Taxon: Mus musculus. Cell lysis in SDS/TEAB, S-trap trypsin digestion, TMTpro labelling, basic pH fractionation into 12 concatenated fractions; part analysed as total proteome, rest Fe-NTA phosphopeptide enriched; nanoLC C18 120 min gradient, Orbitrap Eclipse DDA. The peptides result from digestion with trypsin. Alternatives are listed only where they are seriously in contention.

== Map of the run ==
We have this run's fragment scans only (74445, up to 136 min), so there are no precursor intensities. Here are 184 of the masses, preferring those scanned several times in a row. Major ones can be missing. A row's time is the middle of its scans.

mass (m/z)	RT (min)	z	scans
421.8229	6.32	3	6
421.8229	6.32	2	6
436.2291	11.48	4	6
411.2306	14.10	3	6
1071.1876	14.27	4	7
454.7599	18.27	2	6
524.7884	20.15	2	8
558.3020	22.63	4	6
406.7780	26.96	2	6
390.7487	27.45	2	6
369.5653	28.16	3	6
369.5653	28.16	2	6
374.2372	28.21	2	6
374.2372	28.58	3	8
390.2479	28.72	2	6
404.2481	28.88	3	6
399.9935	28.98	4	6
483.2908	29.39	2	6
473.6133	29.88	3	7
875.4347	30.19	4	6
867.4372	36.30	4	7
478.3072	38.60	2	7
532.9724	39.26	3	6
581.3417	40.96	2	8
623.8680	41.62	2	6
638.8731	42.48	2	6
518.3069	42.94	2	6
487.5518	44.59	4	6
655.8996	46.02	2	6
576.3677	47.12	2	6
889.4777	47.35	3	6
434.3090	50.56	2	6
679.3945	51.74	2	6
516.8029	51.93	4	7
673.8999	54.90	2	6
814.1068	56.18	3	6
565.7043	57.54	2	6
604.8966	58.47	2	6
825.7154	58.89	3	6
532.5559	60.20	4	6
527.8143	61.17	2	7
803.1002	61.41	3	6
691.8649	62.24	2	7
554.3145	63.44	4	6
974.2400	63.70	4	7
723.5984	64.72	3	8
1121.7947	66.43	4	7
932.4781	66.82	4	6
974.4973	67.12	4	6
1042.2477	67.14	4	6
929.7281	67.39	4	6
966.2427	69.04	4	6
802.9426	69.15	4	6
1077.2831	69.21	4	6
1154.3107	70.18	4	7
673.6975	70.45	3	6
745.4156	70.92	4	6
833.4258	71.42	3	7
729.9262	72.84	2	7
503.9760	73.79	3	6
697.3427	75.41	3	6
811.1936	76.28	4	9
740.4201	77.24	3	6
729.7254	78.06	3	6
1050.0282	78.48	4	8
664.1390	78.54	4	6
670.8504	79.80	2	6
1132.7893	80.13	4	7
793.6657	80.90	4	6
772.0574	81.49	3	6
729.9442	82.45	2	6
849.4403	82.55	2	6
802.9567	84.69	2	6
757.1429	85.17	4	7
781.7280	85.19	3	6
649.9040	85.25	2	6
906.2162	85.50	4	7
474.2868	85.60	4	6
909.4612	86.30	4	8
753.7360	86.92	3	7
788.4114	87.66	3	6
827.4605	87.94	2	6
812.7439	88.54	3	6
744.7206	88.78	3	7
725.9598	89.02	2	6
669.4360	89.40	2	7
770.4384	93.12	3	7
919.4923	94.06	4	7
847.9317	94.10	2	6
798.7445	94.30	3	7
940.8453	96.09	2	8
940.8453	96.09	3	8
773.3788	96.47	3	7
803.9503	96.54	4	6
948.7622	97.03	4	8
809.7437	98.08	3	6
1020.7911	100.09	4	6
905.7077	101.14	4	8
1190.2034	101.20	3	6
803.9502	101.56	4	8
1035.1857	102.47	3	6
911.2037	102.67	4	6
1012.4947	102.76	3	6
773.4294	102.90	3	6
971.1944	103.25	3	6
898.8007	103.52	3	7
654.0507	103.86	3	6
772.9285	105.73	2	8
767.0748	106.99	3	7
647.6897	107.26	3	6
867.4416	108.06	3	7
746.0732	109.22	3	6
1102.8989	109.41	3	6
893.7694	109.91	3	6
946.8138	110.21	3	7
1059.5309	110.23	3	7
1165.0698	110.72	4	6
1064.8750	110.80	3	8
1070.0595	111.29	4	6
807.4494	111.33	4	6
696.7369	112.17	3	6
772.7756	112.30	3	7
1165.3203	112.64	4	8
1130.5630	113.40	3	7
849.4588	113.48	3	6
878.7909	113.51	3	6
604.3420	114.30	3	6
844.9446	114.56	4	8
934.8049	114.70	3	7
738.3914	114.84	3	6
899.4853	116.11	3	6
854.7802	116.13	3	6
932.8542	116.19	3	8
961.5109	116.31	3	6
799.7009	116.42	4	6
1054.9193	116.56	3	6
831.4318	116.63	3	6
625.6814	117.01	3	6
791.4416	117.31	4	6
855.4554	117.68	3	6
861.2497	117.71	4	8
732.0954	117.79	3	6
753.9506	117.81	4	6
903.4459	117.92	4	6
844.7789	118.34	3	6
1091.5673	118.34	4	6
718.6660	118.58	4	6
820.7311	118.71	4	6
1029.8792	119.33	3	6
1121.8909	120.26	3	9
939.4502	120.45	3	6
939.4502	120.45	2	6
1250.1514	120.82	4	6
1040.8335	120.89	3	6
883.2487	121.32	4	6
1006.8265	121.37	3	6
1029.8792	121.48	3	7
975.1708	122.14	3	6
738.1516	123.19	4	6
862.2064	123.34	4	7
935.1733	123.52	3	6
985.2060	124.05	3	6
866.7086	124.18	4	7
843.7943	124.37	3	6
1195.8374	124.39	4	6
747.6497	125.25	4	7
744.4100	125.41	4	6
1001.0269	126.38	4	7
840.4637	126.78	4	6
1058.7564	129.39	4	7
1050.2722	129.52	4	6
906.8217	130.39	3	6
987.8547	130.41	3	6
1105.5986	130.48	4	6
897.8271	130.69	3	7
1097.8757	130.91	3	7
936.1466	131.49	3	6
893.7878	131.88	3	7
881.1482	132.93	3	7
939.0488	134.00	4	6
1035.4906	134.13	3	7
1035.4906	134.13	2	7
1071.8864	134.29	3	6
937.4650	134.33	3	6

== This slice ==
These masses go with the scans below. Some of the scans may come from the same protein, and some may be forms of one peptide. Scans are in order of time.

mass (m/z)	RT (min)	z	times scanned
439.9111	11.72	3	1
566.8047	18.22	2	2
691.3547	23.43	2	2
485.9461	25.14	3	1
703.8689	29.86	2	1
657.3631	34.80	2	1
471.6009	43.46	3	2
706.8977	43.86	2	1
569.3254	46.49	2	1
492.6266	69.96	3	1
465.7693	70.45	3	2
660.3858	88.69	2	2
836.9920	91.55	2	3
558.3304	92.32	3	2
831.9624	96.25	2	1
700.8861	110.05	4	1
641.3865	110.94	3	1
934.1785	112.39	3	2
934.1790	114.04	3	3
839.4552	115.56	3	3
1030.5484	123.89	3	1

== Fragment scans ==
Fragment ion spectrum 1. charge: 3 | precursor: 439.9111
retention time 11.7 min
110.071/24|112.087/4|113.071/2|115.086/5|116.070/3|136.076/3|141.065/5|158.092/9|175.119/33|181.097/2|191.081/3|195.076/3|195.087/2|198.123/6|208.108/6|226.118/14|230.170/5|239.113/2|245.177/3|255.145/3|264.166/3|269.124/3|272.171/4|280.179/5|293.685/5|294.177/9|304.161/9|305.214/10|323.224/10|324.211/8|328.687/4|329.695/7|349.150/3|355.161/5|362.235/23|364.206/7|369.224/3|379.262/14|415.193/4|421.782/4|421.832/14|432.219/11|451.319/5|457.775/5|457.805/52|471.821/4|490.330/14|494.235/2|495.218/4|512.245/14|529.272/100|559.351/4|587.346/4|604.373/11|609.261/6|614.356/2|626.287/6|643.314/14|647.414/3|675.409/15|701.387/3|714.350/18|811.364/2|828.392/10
Matches:
1. GK(tmtpro)NANPQER, 99%
Fragment assignments: 529.272 -> y4, 175.119 -> y1, 714.350 -> y6, 675.409 -> b4, 226.118 -> PQ internal, 512.245 -> y4-NH3, 643.314 -> y5, 490.330 -> b2, 604.373 -> b3, 432.219 -> y3, 305.214 -> intact tag, 828.392 -> y7, 304.161 -> y2, 158.092 -> y1-NH3, 294.177 -> b3-NH3++, 329.695 -> b4-NH3++, 198.123 -> PQ-CO internal, 626.287 -> y5-NH3, 293.685 -> b3-H2O++, 355.161 -> PQE internal, 587.346 -> b3-NH3, 415.193 -> y3-NH3, 112.087 -> imm R-NH3, 647.414 -> a4, 811.364 -> y7-NH3

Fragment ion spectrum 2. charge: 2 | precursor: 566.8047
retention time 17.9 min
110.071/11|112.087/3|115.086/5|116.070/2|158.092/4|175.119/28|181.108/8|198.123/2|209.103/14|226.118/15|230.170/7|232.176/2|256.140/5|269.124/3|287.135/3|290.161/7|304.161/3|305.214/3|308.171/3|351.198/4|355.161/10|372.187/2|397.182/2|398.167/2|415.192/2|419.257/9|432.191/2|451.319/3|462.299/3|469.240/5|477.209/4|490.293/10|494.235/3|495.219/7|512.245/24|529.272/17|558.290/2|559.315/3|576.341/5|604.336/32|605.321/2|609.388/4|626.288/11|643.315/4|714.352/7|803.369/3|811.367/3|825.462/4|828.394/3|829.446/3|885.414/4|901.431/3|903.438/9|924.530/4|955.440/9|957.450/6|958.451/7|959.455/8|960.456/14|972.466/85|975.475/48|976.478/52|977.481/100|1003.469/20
Relative to scan 1, the neutral mass is about 185.12 Da lighter. The peaks in common include scan 1's y1, y2, y4, y5 and y6. Shifted by that mass: scan 1's b3 to 419.257 (b1 here), b4 to 490.293 (b2 here).
Matches:
1. (tmtpro)-NANPQER, 99%
Fragment assignments: 604.336 -> b3, 175.119 -> y1, 512.245 -> y4-NH3, 529.272 -> y4, 626.288 -> y5-NH3, 355.161 -> PQE internal, 490.293 -> b2, 419.257 -> b1, 714.352 -> y6, 576.341 -> a3, 643.315 -> y5, 158.092 -> y1-NH3, 305.214 -> intact tag, 462.299 -> a2, 829.446 -> b5, 112.087 -> imm R-NH3, 287.135 -> y2-NH3, 304.161 -> y2, 558.290 -> precursor-NH3++, 415.192 -> y3-NH3

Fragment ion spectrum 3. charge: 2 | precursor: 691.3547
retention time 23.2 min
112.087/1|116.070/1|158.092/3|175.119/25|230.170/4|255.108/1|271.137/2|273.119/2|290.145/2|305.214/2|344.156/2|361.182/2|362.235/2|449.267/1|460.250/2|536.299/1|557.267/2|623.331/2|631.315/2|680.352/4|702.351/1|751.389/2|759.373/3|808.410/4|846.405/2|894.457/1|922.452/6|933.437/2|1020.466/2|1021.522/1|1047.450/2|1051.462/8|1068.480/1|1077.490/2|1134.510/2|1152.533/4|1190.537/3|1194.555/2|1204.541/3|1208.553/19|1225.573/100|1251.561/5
Matches:
1. (tmtpro)-GSSSGAGNVADR, 99%
Fragment assignments: 175.119 -> y1, 922.452 -> b8, 680.352 -> b5, 808.410 -> b7, 158.092 -> y1-NH3, 759.373 -> y8, 631.315 -> y6, 557.267 -> y5-NH3, 933.437 -> y10, 273.119 -> y2-NH3, 460.250 -> y4, 1020.466 -> y11, 344.156 -> y3-NH3, 846.405 -> y9, 751.389 -> b6, 290.145 -> y2, 362.235 -> b1, 305.214 -> intact tag, 623.331 -> b4, 361.182 -> y3, 449.267 -> b2, 536.299 -> b3, 702.351 -> y7, 1021.522 -> b9, 894.457 -> a8, 112.087 -> imm R-NH3

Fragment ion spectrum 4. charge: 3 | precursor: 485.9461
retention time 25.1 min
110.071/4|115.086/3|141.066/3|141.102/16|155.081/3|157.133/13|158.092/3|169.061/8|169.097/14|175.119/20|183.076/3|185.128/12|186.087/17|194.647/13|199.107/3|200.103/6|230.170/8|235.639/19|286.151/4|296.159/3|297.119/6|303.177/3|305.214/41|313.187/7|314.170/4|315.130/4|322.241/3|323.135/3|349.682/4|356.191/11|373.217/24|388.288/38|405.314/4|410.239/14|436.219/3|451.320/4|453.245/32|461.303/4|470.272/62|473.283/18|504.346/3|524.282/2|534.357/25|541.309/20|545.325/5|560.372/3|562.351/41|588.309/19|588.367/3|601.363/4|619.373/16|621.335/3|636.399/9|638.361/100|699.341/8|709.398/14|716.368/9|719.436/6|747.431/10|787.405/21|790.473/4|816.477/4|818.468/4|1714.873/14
Matches:
1. K(tmtpro)EGQAPAPPTR, 95%
2. (tmtpro)-KEGQAPAPPTR, 5%
The doubt is over which residue is modified.
Fragment assignments for the leading candidate: 638.361 -> y6, 470.272 -> y4, 305.214 -> intact tag, 562.351 -> b2, 453.245 -> y4-NH3, 534.357 -> a2, 373.217 -> y3, 175.119 -> y1, 541.309 -> y5, 235.639 -> y4++, 186.087 -> GQ internal, 141.102 -> AP-CO internal, 619.373 -> b3, 709.398 -> y7, 169.097 -> AP internal, 356.191 -> y3-NH3, 747.431 -> b4, 719.436 -> a4, 200.103 -> QA internal, 297.119 -> EGQ-H2O internal, 545.325 -> b2-NH3, 315.130 -> EGQ internal, 601.363 -> b3-H2O, 405.314 -> a1, 818.468 -> b5, 790.473 -> a5, 621.335 -> y6-NH3, 158.092 -> y1-NH3, 296.159 -> PPT internal, 199.107 -> PT internal, 524.282 -> y5-NH3

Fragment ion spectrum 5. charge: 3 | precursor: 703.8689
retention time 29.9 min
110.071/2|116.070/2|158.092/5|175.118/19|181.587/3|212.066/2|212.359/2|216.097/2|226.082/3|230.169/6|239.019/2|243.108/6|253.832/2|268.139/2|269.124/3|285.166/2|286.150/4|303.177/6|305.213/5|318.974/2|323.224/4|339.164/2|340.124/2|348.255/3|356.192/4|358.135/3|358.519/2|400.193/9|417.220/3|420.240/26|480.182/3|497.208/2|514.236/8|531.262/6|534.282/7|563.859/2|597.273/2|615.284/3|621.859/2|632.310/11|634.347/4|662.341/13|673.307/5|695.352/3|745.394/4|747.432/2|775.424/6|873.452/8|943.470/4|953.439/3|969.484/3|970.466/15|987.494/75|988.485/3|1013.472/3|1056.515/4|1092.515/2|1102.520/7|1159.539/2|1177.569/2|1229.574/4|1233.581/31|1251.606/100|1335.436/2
Matches: no peptide assigned

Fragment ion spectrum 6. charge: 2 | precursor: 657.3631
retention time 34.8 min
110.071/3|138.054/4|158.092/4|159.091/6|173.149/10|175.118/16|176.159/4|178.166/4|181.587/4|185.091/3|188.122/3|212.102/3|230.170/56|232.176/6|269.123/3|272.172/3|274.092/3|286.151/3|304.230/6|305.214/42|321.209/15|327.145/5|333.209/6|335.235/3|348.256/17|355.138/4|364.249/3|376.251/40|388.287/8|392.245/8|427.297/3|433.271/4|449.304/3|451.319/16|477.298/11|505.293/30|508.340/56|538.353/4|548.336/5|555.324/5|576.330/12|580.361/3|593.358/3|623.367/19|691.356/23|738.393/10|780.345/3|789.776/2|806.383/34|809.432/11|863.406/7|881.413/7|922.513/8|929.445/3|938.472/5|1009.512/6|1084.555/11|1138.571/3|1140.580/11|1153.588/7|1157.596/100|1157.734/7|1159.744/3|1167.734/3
Matches:
1. (tmtpro)-AEADDGK(tmtpro), 99%
Fragment assignments: 508.340 -> y2, 305.214 -> intact tag, 376.251 -> b1, 806.383 -> b5, 505.293 -> b2, 691.356 -> b4, 623.367 -> y3, 348.256 -> a1, 451.319 -> y1, 576.330 -> b3, 809.432 -> y5, 477.298 -> a2, 738.393 -> y4, 863.406 -> b6, 548.336 -> a3, 938.472 -> y6

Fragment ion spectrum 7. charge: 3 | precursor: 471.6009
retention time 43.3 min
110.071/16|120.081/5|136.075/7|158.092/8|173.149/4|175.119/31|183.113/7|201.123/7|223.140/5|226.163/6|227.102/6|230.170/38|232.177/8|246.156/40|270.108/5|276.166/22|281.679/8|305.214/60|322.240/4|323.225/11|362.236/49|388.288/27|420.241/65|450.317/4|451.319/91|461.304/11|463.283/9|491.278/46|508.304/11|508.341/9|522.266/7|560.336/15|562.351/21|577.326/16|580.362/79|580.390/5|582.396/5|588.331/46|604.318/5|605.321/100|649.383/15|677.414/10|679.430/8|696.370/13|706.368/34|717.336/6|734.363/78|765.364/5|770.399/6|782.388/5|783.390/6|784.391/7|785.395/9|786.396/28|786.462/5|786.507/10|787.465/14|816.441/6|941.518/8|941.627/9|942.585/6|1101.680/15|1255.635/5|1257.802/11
Matches:
1. (tmtpro)-DANEVEK(tmtpro), 98%
Fragment assignments: 605.321 -> b3, 451.319 -> y1, 580.362 -> y2, 734.363 -> b4, 420.241 -> b1, 305.214 -> intact tag, 491.278 -> b2, 706.368 -> a4, 562.351 -> y2-H2O, 577.326 -> a3, 463.283 -> a2, 679.430 -> y3, 281.679 -> y2-H2O++, 717.336 -> b4-NH3, 226.163 -> y1++

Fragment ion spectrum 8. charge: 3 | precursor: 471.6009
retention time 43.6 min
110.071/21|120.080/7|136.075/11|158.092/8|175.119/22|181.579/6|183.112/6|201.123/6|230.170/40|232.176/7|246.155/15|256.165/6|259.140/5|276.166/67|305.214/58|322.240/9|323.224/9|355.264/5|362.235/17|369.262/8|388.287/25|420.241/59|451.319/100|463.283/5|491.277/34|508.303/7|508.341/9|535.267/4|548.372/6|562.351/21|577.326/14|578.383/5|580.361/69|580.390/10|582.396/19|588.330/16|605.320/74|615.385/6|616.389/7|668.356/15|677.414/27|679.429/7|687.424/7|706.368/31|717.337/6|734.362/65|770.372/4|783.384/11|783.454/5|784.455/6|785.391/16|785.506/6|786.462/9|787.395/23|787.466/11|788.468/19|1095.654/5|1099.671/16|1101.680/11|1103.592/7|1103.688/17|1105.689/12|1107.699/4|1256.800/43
Same precursor as scan 7 and at about the same time. The peaks in common include scan 7's b1, b2, b3, b4, y1, y2 and y3.
Matches:
1. (tmtpro)-DANEVEK(tmtpro), 99%
Fragment assignments: 451.319 -> y1, 605.320 -> b3, 580.361 -> y2, 734.362 -> b4, 420.241 -> b1, 305.214 -> intact tag, 491.277 -> b2, 706.368 -> a4, 562.351 -> y2-H2O, 577.326 -> a3, 679.429 -> y3, 717.337 -> b4-NH3, 463.283 -> a2

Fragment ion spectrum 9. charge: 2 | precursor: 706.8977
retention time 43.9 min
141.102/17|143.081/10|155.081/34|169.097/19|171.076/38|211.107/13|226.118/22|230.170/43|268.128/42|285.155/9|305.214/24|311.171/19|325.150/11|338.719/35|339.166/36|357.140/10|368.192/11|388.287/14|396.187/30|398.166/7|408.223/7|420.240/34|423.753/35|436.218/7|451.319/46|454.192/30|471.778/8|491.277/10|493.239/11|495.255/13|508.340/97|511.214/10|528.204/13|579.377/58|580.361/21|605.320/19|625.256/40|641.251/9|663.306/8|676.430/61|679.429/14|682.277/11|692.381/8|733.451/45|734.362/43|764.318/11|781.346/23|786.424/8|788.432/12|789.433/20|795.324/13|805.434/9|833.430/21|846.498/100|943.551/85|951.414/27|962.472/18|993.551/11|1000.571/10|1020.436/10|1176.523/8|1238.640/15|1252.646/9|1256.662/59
Same neutral mass as scan 7, in a different charge state. Recurring here: that scan's b1, b2, b3, b4, y1, y2 and y3.
Matches:
1. (tmtpro)-DANEVEK(tmtpro), 99%
Fragment assignments: 451.319 -> y1, 734.362 -> b4, 420.240 -> b1, 305.214 -> intact tag, 833.430 -> b5, 580.361 -> y2, 605.320 -> b3, 962.472 -> b6, 679.429 -> y3, 993.551 -> y6, 491.277 -> b2, 805.434 -> a5

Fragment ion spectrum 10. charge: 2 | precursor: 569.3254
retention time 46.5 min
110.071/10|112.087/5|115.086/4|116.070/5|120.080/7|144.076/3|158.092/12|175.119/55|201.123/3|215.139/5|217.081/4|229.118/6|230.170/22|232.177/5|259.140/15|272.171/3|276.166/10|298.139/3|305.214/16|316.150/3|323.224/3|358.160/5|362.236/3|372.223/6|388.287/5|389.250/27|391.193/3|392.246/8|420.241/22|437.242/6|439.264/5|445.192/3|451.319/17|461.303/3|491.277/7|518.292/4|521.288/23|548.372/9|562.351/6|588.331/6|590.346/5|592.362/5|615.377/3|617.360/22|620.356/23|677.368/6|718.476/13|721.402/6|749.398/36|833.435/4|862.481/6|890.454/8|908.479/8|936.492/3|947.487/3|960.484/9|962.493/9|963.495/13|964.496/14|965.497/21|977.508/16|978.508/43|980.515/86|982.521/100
Matches:
1. (tmtpro)-SEVELTR, 99%
Fragment assignments: 175.119 -> y1, 749.398 -> b4, 389.250 -> y3, 620.356 -> b3, 521.288 -> b2, 617.360 -> y5, 305.214 -> intact tag, 259.140 -> y2-NH3, 158.092 -> y1-NH3, 276.166 -> y2, 392.246 -> b1, 721.402 -> a4, 372.223 -> y3-NH3, 862.481 -> b5, 358.160 -> EVE internal, 592.362 -> a3, 112.087 -> imm R-NH3, 518.292 -> y4

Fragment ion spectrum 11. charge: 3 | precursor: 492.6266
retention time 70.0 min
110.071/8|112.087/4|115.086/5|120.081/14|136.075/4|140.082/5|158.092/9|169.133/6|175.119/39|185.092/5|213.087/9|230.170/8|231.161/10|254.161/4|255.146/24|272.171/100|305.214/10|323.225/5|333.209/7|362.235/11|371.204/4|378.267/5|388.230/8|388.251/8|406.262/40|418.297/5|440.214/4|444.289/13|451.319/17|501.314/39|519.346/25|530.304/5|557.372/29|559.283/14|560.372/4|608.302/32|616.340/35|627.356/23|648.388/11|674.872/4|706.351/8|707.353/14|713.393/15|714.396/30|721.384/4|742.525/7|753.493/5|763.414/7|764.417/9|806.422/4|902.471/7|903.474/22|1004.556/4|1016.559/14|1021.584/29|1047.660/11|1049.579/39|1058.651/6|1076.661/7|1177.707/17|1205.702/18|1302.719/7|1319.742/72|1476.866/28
Matches:
1. (tmtpro)-RLPVFGTEPR, 99%
Fragment assignments: 272.171 -> y2, 175.119 -> y1, 557.372 -> b2-NH3, 255.146 -> y2-NH3, 120.081 -> imm F, 559.283 -> y5, 305.214 -> intact tag, 231.161 -> b1++, 158.092 -> y1-NH3, 706.351 -> y6, 902.471 -> y8, 753.493 -> b4-NH3, 112.087 -> imm R-NH3, 254.161 -> y2-H2O

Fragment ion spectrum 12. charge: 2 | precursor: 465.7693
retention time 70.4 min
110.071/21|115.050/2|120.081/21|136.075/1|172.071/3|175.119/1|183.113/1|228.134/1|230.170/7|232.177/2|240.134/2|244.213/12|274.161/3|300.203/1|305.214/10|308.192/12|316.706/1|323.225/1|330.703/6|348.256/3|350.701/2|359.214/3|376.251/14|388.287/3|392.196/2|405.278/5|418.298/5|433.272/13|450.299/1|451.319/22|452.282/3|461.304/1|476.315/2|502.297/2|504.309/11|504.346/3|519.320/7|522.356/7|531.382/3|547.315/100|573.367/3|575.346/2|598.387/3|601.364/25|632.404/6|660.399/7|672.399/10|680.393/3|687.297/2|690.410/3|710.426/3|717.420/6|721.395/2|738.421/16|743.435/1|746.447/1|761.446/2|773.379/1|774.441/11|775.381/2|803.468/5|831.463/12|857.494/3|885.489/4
Matches: none found

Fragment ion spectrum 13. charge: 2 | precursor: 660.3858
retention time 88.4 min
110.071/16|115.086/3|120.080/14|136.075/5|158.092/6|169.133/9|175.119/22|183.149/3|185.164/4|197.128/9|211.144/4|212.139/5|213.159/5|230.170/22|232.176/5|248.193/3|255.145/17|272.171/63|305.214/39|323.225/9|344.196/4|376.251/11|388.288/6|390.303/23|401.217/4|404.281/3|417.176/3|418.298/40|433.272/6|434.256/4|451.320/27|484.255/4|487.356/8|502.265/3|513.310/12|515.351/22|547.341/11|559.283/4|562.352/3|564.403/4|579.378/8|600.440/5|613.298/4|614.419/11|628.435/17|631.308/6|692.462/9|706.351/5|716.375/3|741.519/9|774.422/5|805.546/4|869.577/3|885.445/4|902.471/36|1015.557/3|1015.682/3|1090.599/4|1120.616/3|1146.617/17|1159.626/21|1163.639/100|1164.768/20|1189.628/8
Compared with scan 11, this peptide measures about 156.10 Da lighter. The peaks in common include scan 11's y1, y2, y5, y6 and y8.
Matches:
1. (tmtpro)-LPVFGTEPR, 99%
Fragment assignments: 272.171 -> y2, 418.298 -> b1, 305.214 -> intact tag, 902.471 -> y8, 390.303 -> a1, 175.119 -> y1, 515.351 -> b2, 255.145 -> y2-NH3, 120.080 -> imm F, 614.419 -> b3, 487.356 -> a2, 631.308 -> PVFGTE internal, 158.092 -> y1-NH3, 706.351 -> y6, 885.445 -> y8-NH3, 484.255 -> y4-H2O, 344.196 -> PVF internal, 559.283 -> y5, 401.217 -> y3, 502.265 -> y4

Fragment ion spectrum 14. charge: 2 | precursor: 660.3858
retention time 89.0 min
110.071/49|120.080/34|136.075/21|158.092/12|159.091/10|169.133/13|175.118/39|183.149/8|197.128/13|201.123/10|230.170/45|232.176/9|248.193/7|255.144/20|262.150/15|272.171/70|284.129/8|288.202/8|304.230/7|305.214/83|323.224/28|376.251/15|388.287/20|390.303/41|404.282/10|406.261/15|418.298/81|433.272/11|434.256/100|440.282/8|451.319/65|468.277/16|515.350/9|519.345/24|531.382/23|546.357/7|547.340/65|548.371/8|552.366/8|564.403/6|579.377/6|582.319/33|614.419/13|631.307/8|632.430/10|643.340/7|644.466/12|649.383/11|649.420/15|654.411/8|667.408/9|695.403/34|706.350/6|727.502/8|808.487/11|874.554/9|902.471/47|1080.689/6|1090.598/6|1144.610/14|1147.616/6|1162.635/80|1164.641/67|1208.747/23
Same precursor as scan 13. Recurring here: that scan's b1, b2, b3, y1, y2, y6 and y8.
Matches:
1. (tmtpro)-LPVFGTEPR, 95%
Fragment assignments: 305.214 -> intact tag, 418.298 -> b1, 272.171 -> y2, 902.471 -> y8, 390.303 -> a1, 175.118 -> y1, 120.080 -> imm F, 255.144 -> y2-NH3, 614.419 -> b3, 158.092 -> y1-NH3, 515.350 -> b2, 631.307 -> PVFGTE internal, 706.350 -> y6

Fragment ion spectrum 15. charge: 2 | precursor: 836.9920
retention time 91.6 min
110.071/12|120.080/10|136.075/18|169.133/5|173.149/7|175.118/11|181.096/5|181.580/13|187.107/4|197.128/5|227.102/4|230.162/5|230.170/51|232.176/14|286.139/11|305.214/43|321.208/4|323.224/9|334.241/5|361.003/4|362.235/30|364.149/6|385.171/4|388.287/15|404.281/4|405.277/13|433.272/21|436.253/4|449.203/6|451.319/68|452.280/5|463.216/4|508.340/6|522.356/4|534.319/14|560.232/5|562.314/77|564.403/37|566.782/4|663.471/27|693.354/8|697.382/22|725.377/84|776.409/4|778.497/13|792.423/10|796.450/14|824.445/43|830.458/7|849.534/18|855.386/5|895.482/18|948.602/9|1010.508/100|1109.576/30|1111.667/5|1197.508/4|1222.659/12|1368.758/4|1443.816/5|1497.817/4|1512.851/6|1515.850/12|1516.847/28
Matches:
1. (tmtpro)-GAEYVADVLK(tmtpro), 99%
Fragment assignments: 1010.508 -> b7, 725.377 -> b4, 562.314 -> b3, 451.319 -> y1, 305.214 -> intact tag, 824.445 -> b5, 564.403 -> y2, 362.235 -> b1, 1109.576 -> b8, 663.471 -> y3, 697.382 -> a4, 433.272 -> b2, 895.482 -> b6, 136.075 -> imm Y, 849.534 -> y5, 534.319 -> a3, 796.450 -> a5, 778.497 -> y4, 405.277 -> a2, 1222.659 -> b9, 286.139 -> VAD internal, 948.602 -> y6, 449.203 -> YVAD internal, 364.149 -> AEY internal, 1111.667 -> y7, 334.241 -> a1, 463.216 -> AEYV internal

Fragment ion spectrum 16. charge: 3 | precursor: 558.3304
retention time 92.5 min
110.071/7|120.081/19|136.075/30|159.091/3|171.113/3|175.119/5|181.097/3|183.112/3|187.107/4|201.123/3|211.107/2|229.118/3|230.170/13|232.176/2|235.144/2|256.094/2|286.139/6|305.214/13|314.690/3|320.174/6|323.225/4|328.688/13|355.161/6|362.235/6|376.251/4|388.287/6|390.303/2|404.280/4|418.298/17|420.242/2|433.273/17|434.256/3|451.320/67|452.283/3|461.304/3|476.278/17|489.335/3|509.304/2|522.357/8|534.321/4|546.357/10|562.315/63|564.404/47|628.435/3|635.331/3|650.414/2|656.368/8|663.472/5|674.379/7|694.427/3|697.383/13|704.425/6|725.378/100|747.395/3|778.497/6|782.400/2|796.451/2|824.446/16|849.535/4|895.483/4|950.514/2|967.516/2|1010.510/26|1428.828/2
The same neutral mass as scan 15, in a different charge state. Shared peaks include scan 15's b5, b6, b7, y1, y2, y3, y4 and y5.
Matches:
1. (tmtpro)-GAEYVADVLK(tmtpro), 99%
Fragment assignments: 725.378 -> b4, 451.320 -> y1, 562.315 -> b3, 564.404 -> y2, 136.075 -> imm Y, 1010.510 -> b7, 433.273 -> b2, 824.446 -> b5, 697.383 -> a4, 305.214 -> intact tag, 362.235 -> b1, 286.139 -> VAD internal, 778.497 -> y4, 663.472 -> y3, 849.535 -> y5, 534.321 -> a3, 895.483 -> b6, 171.113 -> VA internal, 796.451 -> a5

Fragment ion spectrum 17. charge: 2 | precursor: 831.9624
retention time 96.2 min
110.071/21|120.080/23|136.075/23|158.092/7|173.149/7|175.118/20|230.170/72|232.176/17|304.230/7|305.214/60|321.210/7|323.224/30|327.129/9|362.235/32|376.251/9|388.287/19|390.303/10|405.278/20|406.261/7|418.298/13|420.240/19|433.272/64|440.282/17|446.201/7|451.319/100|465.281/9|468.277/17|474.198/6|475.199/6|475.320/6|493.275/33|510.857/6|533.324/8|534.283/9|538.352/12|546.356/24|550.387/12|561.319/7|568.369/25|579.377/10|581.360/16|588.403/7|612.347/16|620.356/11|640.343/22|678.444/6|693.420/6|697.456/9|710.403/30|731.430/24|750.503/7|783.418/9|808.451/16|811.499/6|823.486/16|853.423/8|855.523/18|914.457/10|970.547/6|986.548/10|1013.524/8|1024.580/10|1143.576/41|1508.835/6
Matches:
1. (tmtpro)-GMFPDNFVK(tmtpro), 90%
Fragment assignments: 451.319 -> y1, 305.214 -> intact tag, 493.275 -> b2, 362.235 -> b1, 120.080 -> imm F, 640.343 -> b3, 612.347 -> a3, 550.387 -> y2, 327.129 -> PDN internal, 465.281 -> a2, 697.456 -> y3, 811.499 -> y4, 474.198 -> FPDN internal

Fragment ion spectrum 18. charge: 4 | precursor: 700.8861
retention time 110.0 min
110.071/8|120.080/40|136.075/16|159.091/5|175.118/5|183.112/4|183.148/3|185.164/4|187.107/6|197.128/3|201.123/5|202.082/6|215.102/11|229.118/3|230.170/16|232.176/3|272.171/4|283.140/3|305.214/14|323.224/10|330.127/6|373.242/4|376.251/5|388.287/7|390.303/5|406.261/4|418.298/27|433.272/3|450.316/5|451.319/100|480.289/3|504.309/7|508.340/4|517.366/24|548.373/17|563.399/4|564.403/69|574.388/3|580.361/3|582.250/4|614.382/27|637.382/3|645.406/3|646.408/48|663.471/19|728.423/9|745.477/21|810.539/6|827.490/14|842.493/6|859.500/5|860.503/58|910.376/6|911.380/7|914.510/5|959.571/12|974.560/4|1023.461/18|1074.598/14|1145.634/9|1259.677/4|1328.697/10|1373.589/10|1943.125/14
Matches:
1. (tmtpro)-IVEVDVDANSLNSNDTFVLK(tmtpro), 99%
Fragment assignments: 451.319 -> y1, 564.403 -> y2, 860.503 -> b5, 646.408 -> b3, 120.080 -> imm F, 418.298 -> b1, 517.366 -> b2, 745.477 -> b4, 663.471 -> y3, 305.214 -> intact tag, 1074.598 -> b7, 959.571 -> b6, 215.102 -> VD internal, 1328.697 -> b10-H2O, 1145.634 -> b8, 187.107 -> VD-CO internal, 202.082 -> NS internal, 842.493 -> b5-H2O, 330.127 -> DVD internal, 810.539 -> y4, 201.123 -> SL internal, 390.303 -> a1, 183.112 -> SL-H2O internal, 1259.677 -> b9, 229.118 -> VE internal

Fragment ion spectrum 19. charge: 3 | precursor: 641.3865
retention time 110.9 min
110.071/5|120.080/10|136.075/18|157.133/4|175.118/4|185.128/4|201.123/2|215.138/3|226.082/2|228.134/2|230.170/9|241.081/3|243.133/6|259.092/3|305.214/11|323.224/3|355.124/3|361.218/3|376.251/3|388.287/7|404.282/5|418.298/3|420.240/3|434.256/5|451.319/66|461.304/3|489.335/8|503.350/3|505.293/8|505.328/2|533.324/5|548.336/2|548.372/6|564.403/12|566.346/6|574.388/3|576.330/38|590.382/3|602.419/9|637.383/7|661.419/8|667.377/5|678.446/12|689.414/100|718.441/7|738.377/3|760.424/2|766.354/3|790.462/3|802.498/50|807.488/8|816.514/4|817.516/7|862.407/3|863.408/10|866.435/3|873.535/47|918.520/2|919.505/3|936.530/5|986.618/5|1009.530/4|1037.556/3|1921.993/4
Matches:
1. (tmtpro)-EAALLALEENIK(tmtpro), 99%
Fragment assignments: 689.414 -> b4, 451.319 -> y1, 802.498 -> b5, 873.535 -> b6, 576.330 -> b3, 564.403 -> y2, 678.446 -> y3, 305.214 -> intact tag, 661.419 -> y3-NH3, 505.293 -> b2, 807.488 -> y4, 243.133 -> LE internal, 986.618 -> b7, 936.530 -> y5, 434.256 -> b1, 185.128 -> AL internal, 157.133 -> AL-CO internal, 790.462 -> y4-NH3, 241.081 -> EE-H2O internal, 259.092 -> EE internal, 919.505 -> y5-NH3, 215.138 -> LE-CO internal, 548.336 -> a3, 228.134 -> NI internal, 918.520 -> y5-H2O
Likely also present: (tmtpro)-AILVDLEPGTMDSVR (3+, m/z 640.69): 175.118 -> y1, 361.218 -> y3, 489.335 -> b2, 602.419 -> b3, 816.514 -> b5, 862.407 -> y8

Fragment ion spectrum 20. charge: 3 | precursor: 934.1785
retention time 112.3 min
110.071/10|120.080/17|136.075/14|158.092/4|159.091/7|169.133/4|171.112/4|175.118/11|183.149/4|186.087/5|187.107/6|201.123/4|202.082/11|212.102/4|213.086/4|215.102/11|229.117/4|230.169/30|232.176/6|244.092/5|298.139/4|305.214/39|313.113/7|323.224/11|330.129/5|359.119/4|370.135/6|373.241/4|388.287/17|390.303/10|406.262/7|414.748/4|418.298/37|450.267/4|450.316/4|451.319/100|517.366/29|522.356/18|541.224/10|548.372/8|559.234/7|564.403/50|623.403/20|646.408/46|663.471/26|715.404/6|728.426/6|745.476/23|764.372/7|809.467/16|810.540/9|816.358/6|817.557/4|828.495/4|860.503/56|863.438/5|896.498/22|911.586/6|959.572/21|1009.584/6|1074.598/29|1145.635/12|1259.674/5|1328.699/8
The same neutral mass as scan 18, at another charge, but 2 min later. Shared peaks include scan 18's b6, b7, b8, b9, y1, y2, y3 and y4.
Matches:
1. (tmtpro)-IVEVDVDANSLNSNDTFVLK(tmtpro), 99%
Fragment assignments: 451.319 -> y1, 860.503 -> b5, 564.403 -> y2, 646.408 -> b3, 305.214 -> intact tag, 418.298 -> b1, 517.366 -> b2, 1074.598 -> b7, 663.471 -> y3, 745.476 -> b4, 959.572 -> b6, 120.080 -> imm F, 1145.635 -> b8, 202.082 -> NS internal, 215.102 -> VD internal, 390.303 -> a1, 810.540 -> y4, 1328.699 -> b10-H2O, 911.586 -> y5, 1009.584 -> y6-NH3, 187.107 -> VD-CO internal, 1259.674 -> b9, 186.087 -> AN internal, 330.129 -> DVD internal, 158.092 -> AN-CO internal, 201.123 -> SL internal, 229.117 -> VE internal

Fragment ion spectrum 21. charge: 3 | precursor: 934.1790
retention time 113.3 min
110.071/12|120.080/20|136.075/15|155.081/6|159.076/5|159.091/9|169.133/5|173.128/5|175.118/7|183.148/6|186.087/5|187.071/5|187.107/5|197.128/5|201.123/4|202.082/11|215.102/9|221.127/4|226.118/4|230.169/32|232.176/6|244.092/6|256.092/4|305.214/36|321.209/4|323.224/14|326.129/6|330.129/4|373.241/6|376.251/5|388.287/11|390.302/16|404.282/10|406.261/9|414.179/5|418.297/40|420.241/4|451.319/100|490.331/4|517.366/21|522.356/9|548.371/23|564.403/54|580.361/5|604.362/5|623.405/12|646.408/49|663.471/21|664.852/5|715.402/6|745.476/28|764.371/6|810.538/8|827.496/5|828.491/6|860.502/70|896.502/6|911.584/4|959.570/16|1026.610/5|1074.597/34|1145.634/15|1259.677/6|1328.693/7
The same neutral mass as scan 18, at another charge, but 3 min later. The peaks in common include that scan's b6, b7, b8, b9, y1, y2, y3 and y4.
Matches:
1. (tmtpro)-IVEVDVDANSLNSNDTFVLK(tmtpro), 99%
Fragment assignments: 451.319 -> y1, 860.502 -> b5, 564.403 -> y2, 646.408 -> b3, 418.297 -> b1, 305.214 -> intact tag, 1074.597 -> b7, 745.476 -> b4, 517.366 -> b2, 663.471 -> y3, 120.080 -> imm F, 390.302 -> a1, 959.570 -> b6, 1145.634 -> b8, 202.082 -> NS internal, 215.102 -> VD internal, 810.538 -> y4, 1328.693 -> b10-H2O, 1259.677 -> b9, 173.128 -> SL-CO internal, 159.076 -> DA-CO internal, 187.107 -> VD-CO internal, 186.087 -> AN internal, 1026.610 -> y6, 187.071 -> DA internal, 201.123 -> SL internal, 330.129 -> DVD internal, 911.584 -> y5

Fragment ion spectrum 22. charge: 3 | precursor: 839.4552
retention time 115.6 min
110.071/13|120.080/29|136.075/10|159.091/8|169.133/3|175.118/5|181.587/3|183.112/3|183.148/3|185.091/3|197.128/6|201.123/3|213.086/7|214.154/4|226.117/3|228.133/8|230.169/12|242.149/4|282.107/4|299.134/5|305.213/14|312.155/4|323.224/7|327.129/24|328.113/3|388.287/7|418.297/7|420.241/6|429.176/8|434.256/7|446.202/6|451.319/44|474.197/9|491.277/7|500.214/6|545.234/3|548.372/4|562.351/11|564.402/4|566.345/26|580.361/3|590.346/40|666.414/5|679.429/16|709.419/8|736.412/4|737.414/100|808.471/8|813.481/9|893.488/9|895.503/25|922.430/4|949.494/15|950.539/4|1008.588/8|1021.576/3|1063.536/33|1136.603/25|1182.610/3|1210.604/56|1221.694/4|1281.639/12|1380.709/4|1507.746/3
Matches:
1. (tmtpro)-EGVFPDNFAVQISELDK(tmtpro), 99%
Fragment assignments: 737.414 -> b4, 1210.604 -> b8, 451.319 -> y1, 590.346 -> b3, 1063.536 -> b7, 120.080 -> imm F, 566.345 -> y2, 895.503 -> y5, 327.129 -> PDN internal, 679.429 -> y3, 949.494 -> b6, 305.213 -> intact tag, 1281.639 -> b9, 562.351 -> a3, 474.197 -> FPDN internal, 228.133 -> VQ internal, 709.419 -> a4, 1008.588 -> y6, 808.471 -> y4, 491.277 -> b2, 213.086 -> PD internal, 434.256 -> b1, 214.154 -> QI-CO internal, 1380.709 -> b10, 242.149 -> QI internal, 545.234 -> PDNFA internal, 1182.610 -> a8, 201.123 -> IS internal, 185.091 -> PD-CO internal, 183.112 -> IS-H2O internal

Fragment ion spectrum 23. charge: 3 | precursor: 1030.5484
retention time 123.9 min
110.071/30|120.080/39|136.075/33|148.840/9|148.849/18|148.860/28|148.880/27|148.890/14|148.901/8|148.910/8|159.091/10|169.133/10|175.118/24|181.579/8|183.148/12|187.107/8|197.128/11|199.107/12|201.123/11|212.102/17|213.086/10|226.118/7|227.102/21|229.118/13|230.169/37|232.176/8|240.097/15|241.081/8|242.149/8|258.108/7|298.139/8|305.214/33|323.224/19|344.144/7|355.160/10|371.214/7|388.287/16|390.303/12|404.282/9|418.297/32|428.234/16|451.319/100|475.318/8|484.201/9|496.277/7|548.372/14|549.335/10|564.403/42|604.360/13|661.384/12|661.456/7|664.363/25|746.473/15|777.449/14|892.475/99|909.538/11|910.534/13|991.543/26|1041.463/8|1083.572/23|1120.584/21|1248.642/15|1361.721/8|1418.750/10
Matches: not identified

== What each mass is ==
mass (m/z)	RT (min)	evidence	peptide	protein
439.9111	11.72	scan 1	GK(tmtpro)NANPQER	Scin
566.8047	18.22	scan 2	(tmtpro)-NANPQER	Scin
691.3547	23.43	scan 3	(tmtpro)-GSSSGAGNVADR	Afg2a
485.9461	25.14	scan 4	K(tmtpro)EGQAPAPPTR (site uncertain)	Scin
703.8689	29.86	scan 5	not assigned	-
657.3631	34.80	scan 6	(tmtpro)-AEADDGK(tmtpro)	Cd2ap
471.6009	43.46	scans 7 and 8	(tmtpro)-DANEVEK(tmtpro)	Scin
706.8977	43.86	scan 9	(tmtpro)-DANEVEK(tmtpro)	Scin
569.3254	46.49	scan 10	(tmtpro)-SEVELTR	Ccn1 (or a close relative)
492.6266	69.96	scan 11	(tmtpro)-RLPVFGTEPR	Ccn1
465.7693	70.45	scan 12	not assigned	-
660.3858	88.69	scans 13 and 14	(tmtpro)-LPVFGTEPR	Ccn1
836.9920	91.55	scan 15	(tmtpro)-GAEYVADVLK(tmtpro)	Scin
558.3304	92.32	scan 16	(tmtpro)-GAEYVADVLK(tmtpro)	Scin
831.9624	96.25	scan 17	(tmtpro)-GMFPDNFVK(tmtpro)	Cd2ap
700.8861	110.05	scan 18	(tmtpro)-IVEVDVDANSLNSNDTFVLK(tmtpro)	Scin
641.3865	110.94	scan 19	(tmtpro)-EAALLALEENIK(tmtpro)	Afg2a
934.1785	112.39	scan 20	(tmtpro)-IVEVDVDANSLNSNDTFVLK(tmtpro)	Scin
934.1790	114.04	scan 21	(tmtpro)-IVEVDVDANSLNSNDTFVLK(tmtpro)	Scin
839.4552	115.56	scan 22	(tmtpro)-EGVFPDNFAVQISELDK(tmtpro)	Cd2ap
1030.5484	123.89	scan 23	not assigned	-

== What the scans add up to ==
- Scans 1, 2, 4, 7, 8, 9, 15, 16, 18, 20 and 21: 6 peptides of Scinderin (Scin, Q60604). These scans cover residues 298-306, 501-511, 525-544, 565-574 and 661-667 of its 715 residues.
- Scans 3 and 19: 2 peptides of ATPase family gene 2 protein homolog A (Afg2a, Q3UMC0). These scans cover residues 737-748 and 842-853 of its 893 residues.
- Scans 6, 17 and 22: 3 peptides of CD2-associated protein (Cd2ap, Q9JLQ0). These scans cover residues 47-55, 317-333 and 571-577 of its 637 residues.
- Scans 10, 11, 13 and 14: 3 peptides of CCN family member 1 (Ccn1, P18406). These scans cover residues 184-190 and 205-214 of its 379 residues. 1 of the peptides could also come from a close relative.